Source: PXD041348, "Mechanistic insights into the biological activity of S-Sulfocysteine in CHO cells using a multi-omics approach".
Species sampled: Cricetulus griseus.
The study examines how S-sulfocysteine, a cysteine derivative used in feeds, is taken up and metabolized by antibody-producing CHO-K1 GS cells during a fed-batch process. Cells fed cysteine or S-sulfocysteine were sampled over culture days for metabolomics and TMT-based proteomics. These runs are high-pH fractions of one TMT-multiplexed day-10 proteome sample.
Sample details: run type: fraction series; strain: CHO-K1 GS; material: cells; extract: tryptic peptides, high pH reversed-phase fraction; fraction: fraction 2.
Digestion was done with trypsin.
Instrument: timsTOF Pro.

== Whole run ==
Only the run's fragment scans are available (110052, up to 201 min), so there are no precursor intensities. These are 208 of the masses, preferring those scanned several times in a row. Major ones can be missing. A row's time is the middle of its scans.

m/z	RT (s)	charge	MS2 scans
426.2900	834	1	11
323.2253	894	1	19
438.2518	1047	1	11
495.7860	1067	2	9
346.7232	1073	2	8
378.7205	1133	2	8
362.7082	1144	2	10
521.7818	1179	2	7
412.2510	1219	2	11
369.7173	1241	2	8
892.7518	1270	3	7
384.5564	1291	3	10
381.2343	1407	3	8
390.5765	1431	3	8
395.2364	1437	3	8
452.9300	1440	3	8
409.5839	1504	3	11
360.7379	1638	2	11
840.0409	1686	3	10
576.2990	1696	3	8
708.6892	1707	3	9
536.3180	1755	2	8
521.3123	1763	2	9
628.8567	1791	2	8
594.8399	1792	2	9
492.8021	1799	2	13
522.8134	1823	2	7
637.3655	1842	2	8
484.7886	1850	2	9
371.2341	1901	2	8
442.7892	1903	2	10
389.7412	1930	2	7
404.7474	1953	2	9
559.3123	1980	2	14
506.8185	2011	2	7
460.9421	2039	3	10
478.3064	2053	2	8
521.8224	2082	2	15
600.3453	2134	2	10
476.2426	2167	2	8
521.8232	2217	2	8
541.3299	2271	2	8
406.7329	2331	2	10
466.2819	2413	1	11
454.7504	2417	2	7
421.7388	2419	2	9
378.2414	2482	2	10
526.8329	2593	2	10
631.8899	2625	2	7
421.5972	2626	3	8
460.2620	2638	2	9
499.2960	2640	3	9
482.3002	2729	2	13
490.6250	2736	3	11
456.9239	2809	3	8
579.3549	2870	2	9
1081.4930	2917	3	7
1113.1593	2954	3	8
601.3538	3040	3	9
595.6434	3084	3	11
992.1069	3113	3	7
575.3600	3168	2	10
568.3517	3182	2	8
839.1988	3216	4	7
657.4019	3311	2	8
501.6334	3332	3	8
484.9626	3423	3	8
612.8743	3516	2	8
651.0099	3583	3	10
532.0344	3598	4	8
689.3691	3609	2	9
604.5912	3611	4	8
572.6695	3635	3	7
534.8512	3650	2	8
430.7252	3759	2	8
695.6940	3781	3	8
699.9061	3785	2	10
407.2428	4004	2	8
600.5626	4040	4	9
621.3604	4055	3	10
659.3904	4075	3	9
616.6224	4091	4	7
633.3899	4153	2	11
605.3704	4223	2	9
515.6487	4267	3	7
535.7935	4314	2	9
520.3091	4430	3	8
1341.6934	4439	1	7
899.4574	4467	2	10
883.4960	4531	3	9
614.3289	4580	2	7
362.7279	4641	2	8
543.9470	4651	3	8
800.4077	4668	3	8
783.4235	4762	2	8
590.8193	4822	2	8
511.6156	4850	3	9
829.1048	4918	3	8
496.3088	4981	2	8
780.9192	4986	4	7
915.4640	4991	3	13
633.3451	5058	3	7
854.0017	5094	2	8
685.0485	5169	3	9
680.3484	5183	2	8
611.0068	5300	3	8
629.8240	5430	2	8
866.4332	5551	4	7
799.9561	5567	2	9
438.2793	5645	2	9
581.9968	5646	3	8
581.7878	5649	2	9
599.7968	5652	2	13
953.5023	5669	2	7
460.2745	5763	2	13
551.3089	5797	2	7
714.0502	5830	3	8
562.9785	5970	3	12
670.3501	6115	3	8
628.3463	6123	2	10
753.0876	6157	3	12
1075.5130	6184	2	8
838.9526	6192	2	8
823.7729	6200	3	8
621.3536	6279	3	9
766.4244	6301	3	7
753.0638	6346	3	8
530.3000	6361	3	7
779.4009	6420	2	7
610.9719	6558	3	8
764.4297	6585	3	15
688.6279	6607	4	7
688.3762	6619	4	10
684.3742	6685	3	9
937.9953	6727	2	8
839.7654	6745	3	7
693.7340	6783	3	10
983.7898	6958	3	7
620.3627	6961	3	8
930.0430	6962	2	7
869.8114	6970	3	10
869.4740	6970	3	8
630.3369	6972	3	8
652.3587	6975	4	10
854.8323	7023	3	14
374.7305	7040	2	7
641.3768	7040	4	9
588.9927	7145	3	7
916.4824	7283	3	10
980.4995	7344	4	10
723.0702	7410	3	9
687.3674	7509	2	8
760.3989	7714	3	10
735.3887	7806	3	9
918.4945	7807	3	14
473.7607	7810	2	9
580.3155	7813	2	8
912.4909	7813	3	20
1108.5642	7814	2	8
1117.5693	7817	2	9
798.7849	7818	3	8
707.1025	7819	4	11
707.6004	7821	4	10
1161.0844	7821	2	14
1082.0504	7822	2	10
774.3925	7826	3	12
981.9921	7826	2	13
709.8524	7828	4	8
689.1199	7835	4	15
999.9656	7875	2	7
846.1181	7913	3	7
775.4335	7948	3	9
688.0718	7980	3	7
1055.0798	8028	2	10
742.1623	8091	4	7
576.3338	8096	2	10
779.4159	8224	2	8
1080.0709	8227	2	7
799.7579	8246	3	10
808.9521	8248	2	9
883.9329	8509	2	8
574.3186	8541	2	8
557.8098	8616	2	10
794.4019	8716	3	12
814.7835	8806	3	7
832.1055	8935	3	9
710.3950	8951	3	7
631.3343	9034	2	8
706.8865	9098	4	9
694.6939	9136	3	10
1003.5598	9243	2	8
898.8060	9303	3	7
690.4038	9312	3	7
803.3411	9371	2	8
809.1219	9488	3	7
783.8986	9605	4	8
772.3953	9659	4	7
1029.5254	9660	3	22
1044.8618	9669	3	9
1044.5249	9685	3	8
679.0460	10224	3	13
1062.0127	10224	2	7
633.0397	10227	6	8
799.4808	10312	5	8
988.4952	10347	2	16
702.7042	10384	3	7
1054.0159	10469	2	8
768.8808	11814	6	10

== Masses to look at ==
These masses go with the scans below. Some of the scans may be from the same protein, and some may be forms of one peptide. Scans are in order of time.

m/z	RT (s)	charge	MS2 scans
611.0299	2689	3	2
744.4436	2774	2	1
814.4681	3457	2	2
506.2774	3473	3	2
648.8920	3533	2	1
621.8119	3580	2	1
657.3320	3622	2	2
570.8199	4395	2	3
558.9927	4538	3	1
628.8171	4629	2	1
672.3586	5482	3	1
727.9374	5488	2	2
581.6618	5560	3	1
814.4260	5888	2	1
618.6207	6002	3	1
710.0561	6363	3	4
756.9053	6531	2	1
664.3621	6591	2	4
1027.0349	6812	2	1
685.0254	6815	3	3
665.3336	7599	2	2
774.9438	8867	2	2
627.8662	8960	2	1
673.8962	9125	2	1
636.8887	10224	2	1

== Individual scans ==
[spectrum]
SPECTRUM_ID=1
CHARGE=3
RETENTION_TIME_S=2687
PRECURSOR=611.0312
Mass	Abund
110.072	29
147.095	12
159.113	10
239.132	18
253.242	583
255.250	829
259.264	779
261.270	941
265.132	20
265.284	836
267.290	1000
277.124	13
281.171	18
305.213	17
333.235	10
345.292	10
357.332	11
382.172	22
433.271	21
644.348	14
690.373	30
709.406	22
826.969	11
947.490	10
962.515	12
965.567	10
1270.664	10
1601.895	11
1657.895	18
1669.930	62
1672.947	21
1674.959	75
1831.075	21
Labelled peaks: 709.406 (y3), 433.271 (b1), 690.373 (b3), 1831.075 (precursor), 305.213 (whole tag)
Best candidate: [TMTpro]-QQEK[TMTpro]EEK[TMTpro]
Estimated probability: 90%

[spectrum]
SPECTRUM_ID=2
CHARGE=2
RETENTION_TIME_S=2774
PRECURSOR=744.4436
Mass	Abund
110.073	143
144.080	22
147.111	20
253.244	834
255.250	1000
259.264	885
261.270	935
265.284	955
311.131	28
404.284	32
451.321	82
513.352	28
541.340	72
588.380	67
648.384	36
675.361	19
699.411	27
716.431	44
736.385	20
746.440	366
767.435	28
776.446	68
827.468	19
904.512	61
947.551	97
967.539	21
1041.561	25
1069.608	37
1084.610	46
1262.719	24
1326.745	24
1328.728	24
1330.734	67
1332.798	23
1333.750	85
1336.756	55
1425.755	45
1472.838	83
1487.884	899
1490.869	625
Labelled peaks: 451.321 (y1), 947.551 (y6), 1084.610 (y7), 404.284 (b1), 541.340 (b2), 767.435 (b4), 513.352 (a2), 1487.884 (precursor), 110.073 (imm. H)
Best candidate: [TMTpro]-VHPEAQAK[TMTpro]
Estimated probability: 90%

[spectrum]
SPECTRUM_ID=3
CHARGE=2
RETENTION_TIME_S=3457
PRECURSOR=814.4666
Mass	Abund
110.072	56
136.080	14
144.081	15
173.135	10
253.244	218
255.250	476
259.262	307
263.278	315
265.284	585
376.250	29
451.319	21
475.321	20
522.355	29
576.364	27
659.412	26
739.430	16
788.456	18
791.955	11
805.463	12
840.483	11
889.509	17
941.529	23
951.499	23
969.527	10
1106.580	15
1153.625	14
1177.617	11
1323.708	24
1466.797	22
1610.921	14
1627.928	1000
Labelled peaks: 451.319 (y1), 522.355 (y2), 788.456 (y4), 889.509 (y5), 739.430 (b4), 840.483 (b5), 1106.580 (b7), 1177.617 (b8), 805.463 (precursor-H2O 2+), 1627.928 (precursor), 110.072 (imm. H)
Best candidate: [TMTpro]-GTYLTHEAK[TMTpro]
Estimated probability: 50%
Alternative assignments: [TMTpro]-GTYLTEHAK[TMTpro] [40%]
The order of two neighbouring residues is in doubt.

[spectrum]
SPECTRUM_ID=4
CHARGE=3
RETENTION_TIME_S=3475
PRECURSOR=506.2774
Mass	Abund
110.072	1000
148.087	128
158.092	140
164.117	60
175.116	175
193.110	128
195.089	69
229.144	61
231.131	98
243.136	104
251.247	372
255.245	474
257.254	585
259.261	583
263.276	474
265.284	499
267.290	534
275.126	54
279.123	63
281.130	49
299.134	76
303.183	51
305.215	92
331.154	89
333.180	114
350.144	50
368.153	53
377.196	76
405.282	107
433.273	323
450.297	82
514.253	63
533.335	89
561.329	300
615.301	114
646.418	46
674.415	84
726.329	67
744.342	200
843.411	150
Labelled peaks: 175.116 (y1), 377.196 (y3), 514.253 (y4), 615.301 (y5), 744.342 (y6), 843.411 (y7), 433.273 (b1), 561.329 (b2), 674.415 (b3), 158.092 (y1-NH3), 726.329 (y6-H2O), 533.335 (a2), 646.418 (a3), 350.144 (internal-ETH-H2O), 368.153 (internal-ETH), 110.072 (imm. H), 305.215 (whole tag)
Best candidate: [TMTpro]-QQLVETHMAR
Estimated probability: 99%

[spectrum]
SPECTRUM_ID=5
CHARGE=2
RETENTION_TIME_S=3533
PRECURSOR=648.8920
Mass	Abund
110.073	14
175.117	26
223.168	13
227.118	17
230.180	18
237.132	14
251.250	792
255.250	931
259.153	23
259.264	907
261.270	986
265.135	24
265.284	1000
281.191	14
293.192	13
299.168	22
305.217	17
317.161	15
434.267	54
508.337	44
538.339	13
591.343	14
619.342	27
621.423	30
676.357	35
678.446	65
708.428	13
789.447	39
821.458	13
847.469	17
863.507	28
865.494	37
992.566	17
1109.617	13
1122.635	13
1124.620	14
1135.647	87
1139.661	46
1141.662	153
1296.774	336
Labelled peaks: 508.337 (y2), 621.423 (y3), 678.446 (y4), 619.342 (b3), 676.357 (b4), 789.447 (b5), 591.343 (a3), 1296.774 (precursor)
Best candidate: [TMTpro]-EGQGLGK[TMTpro]
Estimated probability: 90%

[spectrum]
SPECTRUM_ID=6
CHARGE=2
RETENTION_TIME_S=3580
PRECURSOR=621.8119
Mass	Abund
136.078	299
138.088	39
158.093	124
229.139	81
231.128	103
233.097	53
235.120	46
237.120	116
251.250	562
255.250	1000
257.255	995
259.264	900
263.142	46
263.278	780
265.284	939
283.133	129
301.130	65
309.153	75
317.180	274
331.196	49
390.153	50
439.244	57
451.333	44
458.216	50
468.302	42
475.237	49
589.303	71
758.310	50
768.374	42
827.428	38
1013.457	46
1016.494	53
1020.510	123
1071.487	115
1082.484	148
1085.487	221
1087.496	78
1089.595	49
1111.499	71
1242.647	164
Labelled peaks: none
Best candidate: unknown

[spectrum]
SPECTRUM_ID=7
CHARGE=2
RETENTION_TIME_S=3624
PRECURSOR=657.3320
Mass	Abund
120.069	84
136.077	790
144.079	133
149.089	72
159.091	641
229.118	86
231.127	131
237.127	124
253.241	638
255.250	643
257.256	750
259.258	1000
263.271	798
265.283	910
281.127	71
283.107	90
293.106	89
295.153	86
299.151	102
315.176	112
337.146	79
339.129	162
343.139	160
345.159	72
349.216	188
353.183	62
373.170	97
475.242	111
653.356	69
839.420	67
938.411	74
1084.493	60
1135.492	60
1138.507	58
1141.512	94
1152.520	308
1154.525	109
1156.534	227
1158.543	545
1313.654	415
Labelled peaks: 475.242 (y3), 938.411 (y7), 653.356 (b3), 839.420 (b5), 1313.654 (precursor), 136.077 (imm. Y), 159.091 (imm. W)
Best candidate: [TMTpro]-AYNGENWR
Estimated probability: 90%

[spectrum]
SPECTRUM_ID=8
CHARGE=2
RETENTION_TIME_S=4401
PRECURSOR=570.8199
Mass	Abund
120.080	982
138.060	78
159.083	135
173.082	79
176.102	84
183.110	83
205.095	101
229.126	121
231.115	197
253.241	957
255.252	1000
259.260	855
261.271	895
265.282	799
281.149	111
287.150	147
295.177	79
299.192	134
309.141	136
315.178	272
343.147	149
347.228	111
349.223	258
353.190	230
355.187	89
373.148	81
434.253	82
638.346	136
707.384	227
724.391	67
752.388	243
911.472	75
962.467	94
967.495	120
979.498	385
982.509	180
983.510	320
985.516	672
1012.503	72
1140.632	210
Labelled peaks: 707.384 (y6), 434.253 (b1), 638.346 (b3), 752.388 (b4), 724.391 (a4), 1140.632 (precursor), 120.080 (imm. F)
Best candidate: [TMTpro]-EFGNLTR
Estimated probability: 90%

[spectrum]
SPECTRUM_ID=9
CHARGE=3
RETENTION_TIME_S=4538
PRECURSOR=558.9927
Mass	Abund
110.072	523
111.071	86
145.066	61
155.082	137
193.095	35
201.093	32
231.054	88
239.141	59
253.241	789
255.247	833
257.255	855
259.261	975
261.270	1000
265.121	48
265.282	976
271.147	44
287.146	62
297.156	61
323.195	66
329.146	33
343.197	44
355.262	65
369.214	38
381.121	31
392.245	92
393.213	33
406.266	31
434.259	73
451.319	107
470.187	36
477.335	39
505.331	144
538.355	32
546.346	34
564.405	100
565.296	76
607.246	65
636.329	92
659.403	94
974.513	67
Labelled peaks: 451.319 (y1), 564.405 (y2), 392.245 (b1), 505.331 (b2), 659.403 (b4), 974.513 (b7), 477.335 (a2), 110.072 (imm. H)
Best candidate: [TMTpro]-SLPGAEDHIK[TMTpro]
Estimated probability: 90%

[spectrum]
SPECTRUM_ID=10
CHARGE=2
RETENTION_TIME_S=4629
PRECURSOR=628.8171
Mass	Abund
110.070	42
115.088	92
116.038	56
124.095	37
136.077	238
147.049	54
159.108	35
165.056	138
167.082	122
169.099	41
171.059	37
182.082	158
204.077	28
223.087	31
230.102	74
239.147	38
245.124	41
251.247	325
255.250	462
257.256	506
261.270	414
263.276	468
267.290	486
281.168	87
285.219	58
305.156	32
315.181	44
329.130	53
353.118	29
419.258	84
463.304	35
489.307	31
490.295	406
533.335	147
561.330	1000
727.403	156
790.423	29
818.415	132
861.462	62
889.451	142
Labelled peaks: 182.082 (y1), 419.258 (b1), 490.295 (b2), 561.330 (b3), 818.415 (b5), 889.451 (b6), 533.335 (a3), 790.423 (a5), 861.462 (a6), 329.130 (internal-APC[Carbamidomethyl]), 136.077 (imm. Y)
Best candidate: [TMTpro]-NAAPC[Carbamidomethyl]AVSY
Estimated probability: 99%

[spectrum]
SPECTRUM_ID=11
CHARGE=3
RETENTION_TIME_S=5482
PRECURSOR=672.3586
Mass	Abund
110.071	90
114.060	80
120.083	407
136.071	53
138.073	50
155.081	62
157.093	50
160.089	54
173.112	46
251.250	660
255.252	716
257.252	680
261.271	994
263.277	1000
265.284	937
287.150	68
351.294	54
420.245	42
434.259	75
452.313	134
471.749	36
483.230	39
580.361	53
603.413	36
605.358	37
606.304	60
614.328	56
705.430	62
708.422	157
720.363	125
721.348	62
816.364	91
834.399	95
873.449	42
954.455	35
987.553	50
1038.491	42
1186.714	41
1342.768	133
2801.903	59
Labelled peaks: 580.361 (y2), 708.422 (y3), 434.259 (b1), 606.304 (b3), 834.399 (b5), 1038.491 (b7), 120.083 (imm. F)
Best candidate: [TMTpro]-EDGNNFGVAVQEK[TMTpro]
Estimated probability: 80%
Alternative assignments: none of these [20%]

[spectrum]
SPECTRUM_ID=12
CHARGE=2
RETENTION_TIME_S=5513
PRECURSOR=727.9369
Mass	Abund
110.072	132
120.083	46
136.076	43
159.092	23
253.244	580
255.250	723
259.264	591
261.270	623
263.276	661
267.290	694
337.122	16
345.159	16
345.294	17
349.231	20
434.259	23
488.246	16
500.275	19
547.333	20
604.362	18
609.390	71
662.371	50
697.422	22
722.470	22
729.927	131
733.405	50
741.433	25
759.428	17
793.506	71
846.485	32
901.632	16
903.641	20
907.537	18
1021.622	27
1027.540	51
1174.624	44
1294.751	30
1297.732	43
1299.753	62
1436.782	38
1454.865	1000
Labelled peaks: 609.390 (y3), 722.470 (y4), 793.506 (y5), 1021.622 (y7), 434.259 (b1), 547.333 (b2), 662.371 (b3), 733.405 (b4), 846.485 (b5), 1454.865 (precursor)
Best candidate: [TMTpro]-ELDAIGTK[TMTpro]
Estimated probability: 35%
Alternative assignments: [TMTpro]-EIDAIGTK[TMTpro] [35%]; none of these [30%]
I/L variants: identical fragment masses.

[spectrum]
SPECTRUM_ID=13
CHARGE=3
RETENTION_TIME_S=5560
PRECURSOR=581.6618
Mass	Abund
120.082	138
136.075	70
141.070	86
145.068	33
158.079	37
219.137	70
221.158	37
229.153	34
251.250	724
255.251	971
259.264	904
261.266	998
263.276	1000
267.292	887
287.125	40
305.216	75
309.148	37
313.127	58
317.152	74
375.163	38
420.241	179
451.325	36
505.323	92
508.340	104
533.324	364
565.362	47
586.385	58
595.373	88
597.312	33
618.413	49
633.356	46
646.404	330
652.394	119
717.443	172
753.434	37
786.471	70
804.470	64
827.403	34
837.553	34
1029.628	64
Labelled peaks: 451.325 (y1), 508.340 (y2), 595.373 (y3), 652.394 (y4), 753.434 (y5), 420.241 (b1), 533.324 (b2), 646.404 (b3), 717.443 (b4), 804.470 (b5), 597.312 (y10-NH3 2+), 786.471 (b5-H2O), 505.323 (a2), 618.413 (a3), 305.216 (whole tag)
Best candidate: [TMTpro]-DILASADTGSGK[TMTpro]
Estimated probability: 99%

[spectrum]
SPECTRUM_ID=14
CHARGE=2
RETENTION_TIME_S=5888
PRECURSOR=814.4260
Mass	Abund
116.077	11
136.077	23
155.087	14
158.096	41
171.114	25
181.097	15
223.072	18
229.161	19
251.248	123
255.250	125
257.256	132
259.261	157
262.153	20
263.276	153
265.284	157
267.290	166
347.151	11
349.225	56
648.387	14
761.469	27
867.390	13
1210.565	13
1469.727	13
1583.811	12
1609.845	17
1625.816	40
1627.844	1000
Labelled peaks: 262.153 (y2), 867.390 (y7), 1210.565 (y10), 648.387 (b3), 761.469 (b4), 158.096 (y1-NH3), 136.077 (imm. Y)
Best candidate: [TMTpro]-LETLPTEYDSR
Estimated probability: 80%
Alternative assignments: none of these [20%]

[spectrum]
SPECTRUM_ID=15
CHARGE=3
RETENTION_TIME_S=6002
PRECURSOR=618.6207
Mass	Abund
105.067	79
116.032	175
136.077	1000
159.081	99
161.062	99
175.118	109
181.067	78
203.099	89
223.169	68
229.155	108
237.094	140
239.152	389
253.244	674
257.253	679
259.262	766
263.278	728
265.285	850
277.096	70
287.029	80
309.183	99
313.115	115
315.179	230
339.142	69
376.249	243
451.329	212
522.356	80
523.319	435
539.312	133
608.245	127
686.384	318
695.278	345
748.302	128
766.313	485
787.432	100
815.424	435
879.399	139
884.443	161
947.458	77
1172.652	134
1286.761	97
Labelled peaks: 175.118 (y1), 608.245 (y5), 695.278 (y6), 766.313 (y7), 879.399 (y8), 376.249 (b1), 523.319 (b2), 686.384 (b3), 815.424 (b4), 339.142 (y6-H2O 2+), 748.302 (y7-H2O), 787.432 (a4), 136.077 (imm. Y)
Best candidate: [TMTpro]-AFYEC[Carbamidomethyl]LASC[Carbamidomethyl]EGSR
Estimated probability: 99%

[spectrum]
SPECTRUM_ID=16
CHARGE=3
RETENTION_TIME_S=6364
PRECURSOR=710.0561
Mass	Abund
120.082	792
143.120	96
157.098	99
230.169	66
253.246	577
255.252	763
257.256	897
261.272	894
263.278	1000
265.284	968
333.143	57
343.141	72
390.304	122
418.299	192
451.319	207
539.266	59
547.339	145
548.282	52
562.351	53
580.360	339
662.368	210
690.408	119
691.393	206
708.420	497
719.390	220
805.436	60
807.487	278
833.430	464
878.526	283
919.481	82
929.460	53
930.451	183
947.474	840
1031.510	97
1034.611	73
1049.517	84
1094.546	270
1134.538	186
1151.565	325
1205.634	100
Labelled peaks: 451.319 (y1), 580.360 (y2), 708.420 (y3), 807.487 (y4), 878.526 (y5), 1034.611 (y7), 418.299 (b1), 547.339 (b2), 662.368 (b3), 719.390 (b4), 833.430 (b5), 947.474 (b6), 1094.546 (b7), 1151.565 (b8), 562.351 (y2-H2O), 690.408 (y3-H2O), 691.393 (y3-NH3), 929.460 (b6-H2O), 930.451 (b6-NH3), 1134.538 (b8-NH3), 390.304 (a1), 805.436 (a5), 919.481 (a6), 157.098 (internal-GV), 120.082 (imm. F)
Best candidate: [TMTpro]-IEDGNNFGVAVQEK[TMTpro]
Estimated probability: 99%

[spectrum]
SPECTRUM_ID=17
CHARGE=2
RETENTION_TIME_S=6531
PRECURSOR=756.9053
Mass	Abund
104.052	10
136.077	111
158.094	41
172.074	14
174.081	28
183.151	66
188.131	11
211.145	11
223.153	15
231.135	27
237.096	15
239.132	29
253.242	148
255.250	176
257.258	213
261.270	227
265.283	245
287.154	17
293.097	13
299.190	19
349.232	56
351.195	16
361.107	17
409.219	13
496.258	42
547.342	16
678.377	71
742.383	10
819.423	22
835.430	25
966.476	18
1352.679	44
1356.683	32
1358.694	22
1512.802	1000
Labelled peaks: 409.219 (y3), 496.258 (y4), 835.430 (y7), 966.476 (y8), 547.342 (b2), 678.377 (b3), 158.094 (y1-NH3), 1512.802 (precursor), 104.052 (imm. M), 136.077 (imm. Y)
Best candidate: [TMTpro]-ELMPLESAYR
Estimated probability: 70%
Alternative assignments: none of these [30%]

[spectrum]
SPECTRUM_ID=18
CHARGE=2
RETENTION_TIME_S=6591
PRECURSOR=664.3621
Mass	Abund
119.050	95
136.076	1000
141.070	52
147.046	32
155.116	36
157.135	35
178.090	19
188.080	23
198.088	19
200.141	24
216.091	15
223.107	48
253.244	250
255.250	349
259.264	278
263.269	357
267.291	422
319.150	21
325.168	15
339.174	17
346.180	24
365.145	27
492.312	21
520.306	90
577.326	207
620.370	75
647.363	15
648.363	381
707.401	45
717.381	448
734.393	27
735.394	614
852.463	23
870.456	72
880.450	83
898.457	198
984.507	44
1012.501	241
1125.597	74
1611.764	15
Labelled peaks: none
Best candidate: unassigned

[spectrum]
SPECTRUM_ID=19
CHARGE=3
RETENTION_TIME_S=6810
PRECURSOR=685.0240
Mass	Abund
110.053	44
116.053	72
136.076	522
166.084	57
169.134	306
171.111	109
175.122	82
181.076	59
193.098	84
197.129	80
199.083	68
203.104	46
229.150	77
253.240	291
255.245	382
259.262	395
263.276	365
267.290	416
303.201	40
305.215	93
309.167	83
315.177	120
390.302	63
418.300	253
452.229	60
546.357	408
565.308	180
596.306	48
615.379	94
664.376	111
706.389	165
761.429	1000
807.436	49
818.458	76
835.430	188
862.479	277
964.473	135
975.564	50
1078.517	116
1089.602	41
Labelled peaks: 175.122 (y1), 452.229 (y4), 565.308 (y5), 664.376 (y6), 761.429 (y7), 862.479 (y8), 975.564 (y9), 1089.602 (y10), 418.300 (b1), 546.357 (b2), 706.389 (b3), 835.430 (b4), 964.473 (b5), 1078.517 (b6), 390.302 (a1), 807.436 (a4), 169.134 (internal-PV-CO), 171.111 (internal-IG), 197.129 (internal-PV), 136.076 (imm. Y), 305.215 (whole tag)
Best candidate: [TMTpro]-IQC[Carbamidomethyl]EENLTPVIGGYR
Estimated probability: 99%

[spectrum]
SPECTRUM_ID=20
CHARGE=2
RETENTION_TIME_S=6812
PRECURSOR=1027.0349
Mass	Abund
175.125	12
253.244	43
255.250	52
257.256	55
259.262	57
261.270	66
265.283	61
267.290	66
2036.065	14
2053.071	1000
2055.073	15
Labelled peaks: 2053.071 (precursor)
Best candidate: [TMTpro]-IQC[Carbamidomethyl]EENLTPVIGGYR
Estimated probability: 60%
Alternative assignments: none of these [40%]

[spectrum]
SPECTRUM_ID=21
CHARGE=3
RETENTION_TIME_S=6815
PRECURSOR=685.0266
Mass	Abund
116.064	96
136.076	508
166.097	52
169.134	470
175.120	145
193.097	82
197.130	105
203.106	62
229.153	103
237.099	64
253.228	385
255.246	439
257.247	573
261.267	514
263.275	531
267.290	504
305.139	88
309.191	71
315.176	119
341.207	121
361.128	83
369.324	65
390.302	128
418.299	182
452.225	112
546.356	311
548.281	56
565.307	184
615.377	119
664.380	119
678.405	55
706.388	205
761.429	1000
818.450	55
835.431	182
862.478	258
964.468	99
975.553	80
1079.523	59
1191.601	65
The same precursor as scan 19 and at about the same time. Recurring here: that scan's b5, y1, y4, y5, y6, y7, y8 and y9.
Labelled peaks: 175.120 (y1), 452.225 (y4), 565.307 (y5), 664.380 (y6), 761.429 (y7), 862.478 (y8), 975.553 (y9), 418.299 (b1), 546.356 (b2), 706.388 (b3), 835.431 (b4), 964.468 (b5), 1191.601 (b7), 548.281 (y5-NH3), 390.302 (a1), 169.134 (internal-PV-CO), 197.130 (internal-PV), 136.076 (imm. Y)
Best candidate: [TMTpro]-IQC[Carbamidomethyl]EENLTPVIGGYR
Estimated probability: 99%

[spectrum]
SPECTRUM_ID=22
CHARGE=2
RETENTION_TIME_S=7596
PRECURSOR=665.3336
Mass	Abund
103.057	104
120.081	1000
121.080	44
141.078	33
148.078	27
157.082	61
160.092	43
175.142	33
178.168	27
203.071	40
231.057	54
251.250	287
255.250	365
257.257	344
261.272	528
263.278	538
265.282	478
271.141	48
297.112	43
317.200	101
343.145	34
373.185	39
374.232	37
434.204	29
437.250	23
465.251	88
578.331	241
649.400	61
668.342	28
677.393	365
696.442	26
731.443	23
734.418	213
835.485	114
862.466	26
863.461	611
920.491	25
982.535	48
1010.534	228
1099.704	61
Labelled peaks: 465.251 (b1), 578.331 (b2), 677.393 (b3), 734.418 (b4), 863.461 (b5), 1010.534 (b6), 437.250 (a1), 649.400 (a3), 982.535 (a6), 120.081 (imm. F)
Best candidate: [TMTpro]-C[Carbamidomethyl]LVGEFVSD
Estimated probability: 98%

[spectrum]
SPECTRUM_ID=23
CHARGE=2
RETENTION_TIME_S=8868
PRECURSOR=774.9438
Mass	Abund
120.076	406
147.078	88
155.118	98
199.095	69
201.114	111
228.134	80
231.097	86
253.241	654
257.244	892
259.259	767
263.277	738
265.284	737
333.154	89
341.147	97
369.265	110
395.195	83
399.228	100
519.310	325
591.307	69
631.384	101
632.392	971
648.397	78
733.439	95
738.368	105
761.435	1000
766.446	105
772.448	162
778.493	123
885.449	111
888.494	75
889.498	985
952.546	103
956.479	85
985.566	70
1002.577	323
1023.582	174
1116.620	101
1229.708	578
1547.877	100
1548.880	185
Labelled peaks: 519.310 (b2), 632.392 (b3), 761.435 (b4), 889.498 (b5), 1002.577 (b6), 1116.620 (b7), 1229.708 (b8), 733.439 (a4), 1548.880 (precursor)
Best candidate: [TMTpro]-DVIEQLNLVTT
Estimated probability: 99%

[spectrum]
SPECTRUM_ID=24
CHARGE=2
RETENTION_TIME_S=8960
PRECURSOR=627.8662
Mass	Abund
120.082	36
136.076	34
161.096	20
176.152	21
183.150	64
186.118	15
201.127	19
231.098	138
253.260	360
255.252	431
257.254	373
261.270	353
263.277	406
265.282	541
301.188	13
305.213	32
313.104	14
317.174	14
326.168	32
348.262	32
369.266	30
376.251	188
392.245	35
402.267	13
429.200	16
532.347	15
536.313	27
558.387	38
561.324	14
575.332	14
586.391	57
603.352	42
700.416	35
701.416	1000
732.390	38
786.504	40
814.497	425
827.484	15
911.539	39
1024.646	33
Labelled peaks: 231.098 (y2), 376.251 (b1), 586.391 (b3), 701.416 (b4), 814.497 (b5), 911.539 (b6), 1024.646 (b7), 326.168 (y3-H2O), 536.313 (y5-H2O), 348.262 (a1), 558.387 (a3), 786.504 (a5), 305.213 (whole tag)
Best candidate: [TMTpro]-APLDIPIPD
Estimated probability: 98%

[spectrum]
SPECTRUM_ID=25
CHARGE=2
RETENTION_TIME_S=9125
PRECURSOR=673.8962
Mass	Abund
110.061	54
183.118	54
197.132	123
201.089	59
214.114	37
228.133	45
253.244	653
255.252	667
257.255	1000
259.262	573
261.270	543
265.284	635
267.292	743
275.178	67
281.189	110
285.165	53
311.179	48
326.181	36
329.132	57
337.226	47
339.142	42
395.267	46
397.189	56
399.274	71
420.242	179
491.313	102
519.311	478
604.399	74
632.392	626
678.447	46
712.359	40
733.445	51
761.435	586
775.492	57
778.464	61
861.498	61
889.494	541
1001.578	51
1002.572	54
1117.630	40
Compared with scan 23, the neutral mass is about 202.10 Da lighter. Shared peaks include scan 23's b2, b3, b4, b5 and b6.
Labelled peaks: 420.242 (b1), 519.311 (b2), 632.392 (b3), 761.435 (b4), 889.494 (b5), 1002.572 (b6), 491.313 (a2), 604.399 (a3), 733.445 (a4), 861.498 (a5)
Best candidate: [TMTpro]-DVIEQLNLV
Estimated probability: 98%

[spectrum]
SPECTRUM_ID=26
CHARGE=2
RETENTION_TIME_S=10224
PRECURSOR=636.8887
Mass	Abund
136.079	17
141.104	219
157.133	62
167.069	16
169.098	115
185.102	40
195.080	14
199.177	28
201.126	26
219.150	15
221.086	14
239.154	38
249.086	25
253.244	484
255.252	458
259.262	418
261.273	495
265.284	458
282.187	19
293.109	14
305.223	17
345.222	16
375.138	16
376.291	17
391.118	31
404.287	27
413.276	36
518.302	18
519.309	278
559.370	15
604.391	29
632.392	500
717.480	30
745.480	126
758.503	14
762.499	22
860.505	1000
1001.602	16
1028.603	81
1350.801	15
Labelled peaks: 413.276 (y4), 404.287 (b1), 519.309 (b2), 632.392 (b3), 745.480 (b4), 860.505 (b5), 1028.603 (b7), 376.291 (a1), 604.391 (a3), 717.480 (a4)
Best candidate: [TMTpro]-VDILDPALL
Estimated probability: 99%

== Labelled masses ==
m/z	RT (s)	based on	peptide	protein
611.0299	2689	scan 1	[TMTpro]-QQEK[TMTpro]EEK[TMTpro]	Psme1
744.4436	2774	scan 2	[TMTpro]-VHPEAQAK[TMTpro]	Psme1
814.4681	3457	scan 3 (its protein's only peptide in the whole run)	[TMTpro]-GTYLTHEAK[TMTpro] (uncertain)	Cell adhesion molecule 3 (G3H810), if the peptide is right (rests on one peptide)
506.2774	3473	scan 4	[TMTpro]-QQLVETHMAR	App
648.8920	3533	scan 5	[TMTpro]-EGQGLGK[TMTpro]	Rbm17
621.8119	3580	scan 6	unknown	-
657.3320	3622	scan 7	[TMTpro]-AYNGENWR	Crtap
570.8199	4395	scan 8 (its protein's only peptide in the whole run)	[TMTpro]-EFGNLTR	Cytochrome b-c1 complex subunit 8 (A0A3L7GN27) (rests on one peptide)
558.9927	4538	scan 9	[TMTpro]-SLPGAEDHIK[TMTpro]	Crtap
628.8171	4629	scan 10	[TMTpro]-NAAPC[Carbamidomethyl]AVSY	Crtap
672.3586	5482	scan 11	[TMTpro]-EDGNNFGVAVQEK[TMTpro] (uncertain)	Psme1, if the peptide is right
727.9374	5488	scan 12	[TMTpro]-ELDAIGTK[TMTpro] (only a guess)	Psmc3, if the peptide is right
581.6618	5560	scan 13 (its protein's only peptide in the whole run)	[TMTpro]-DILASADTGSGK[TMTpro]	Ddx59 (rests on one peptide)
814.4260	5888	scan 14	[TMTpro]-LETLPTEYDSR (uncertain)	Psmc3, if the peptide is right
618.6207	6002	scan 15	[TMTpro]-AFYEC[Carbamidomethyl]LASC[Carbamidomethyl]EGSR	Crtap
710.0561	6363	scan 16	[TMTpro]-IEDGNNFGVAVQEK[TMTpro]	Psme1
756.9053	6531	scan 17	[TMTpro]-ELMPLESAYR (uncertain)	Crtap, if the peptide is right
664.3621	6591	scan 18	unknown	-
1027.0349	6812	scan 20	[TMTpro]-IQC[Carbamidomethyl]EENLTPVIGGYR (uncertain)	Crtap, if the peptide is right
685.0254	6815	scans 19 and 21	[TMTpro]-IQC[Carbamidomethyl]EENLTPVIGGYR	Crtap
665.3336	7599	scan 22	[TMTpro]-C[Carbamidomethyl]LVGEFVSD	App
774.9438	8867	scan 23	[TMTpro]-DVIEQLNLVTT	Psme1
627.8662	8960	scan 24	[TMTpro]-APLDIPIPD	Psme1
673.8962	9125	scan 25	[TMTpro]-DVIEQLNLV	Psme1
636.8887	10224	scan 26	[TMTpro]-VDILDPALL	Psmc3

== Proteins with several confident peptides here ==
- Scans 1, 2, 16, 23, 24 and 25: 6 peptides of Proteasome activator complex subunit 1 (Psme1, A0A3L7GR72). These scans cover residues 6-13, 59-67, 80-86, 123-133 and 142-155 of its 249 residues. Scan 11 may belong here too.
- Scans 4 and 22: 2 peptides of Amyloid-beta A4 protein (App, A0A8C2MGG8). These scans cover residues 117-125 and 451-460 of its 770 residues.
- Scans 7, 9, 10, 15, 19 and 21: 5 peptides of Cartilage-associated protein (Crtap, A0A9J7FY62). These scans cover residues 262-271, 288-295, 311-323, 347-361 and 385-393 of its 473 residues. Scans 17 and 20 may belong here too.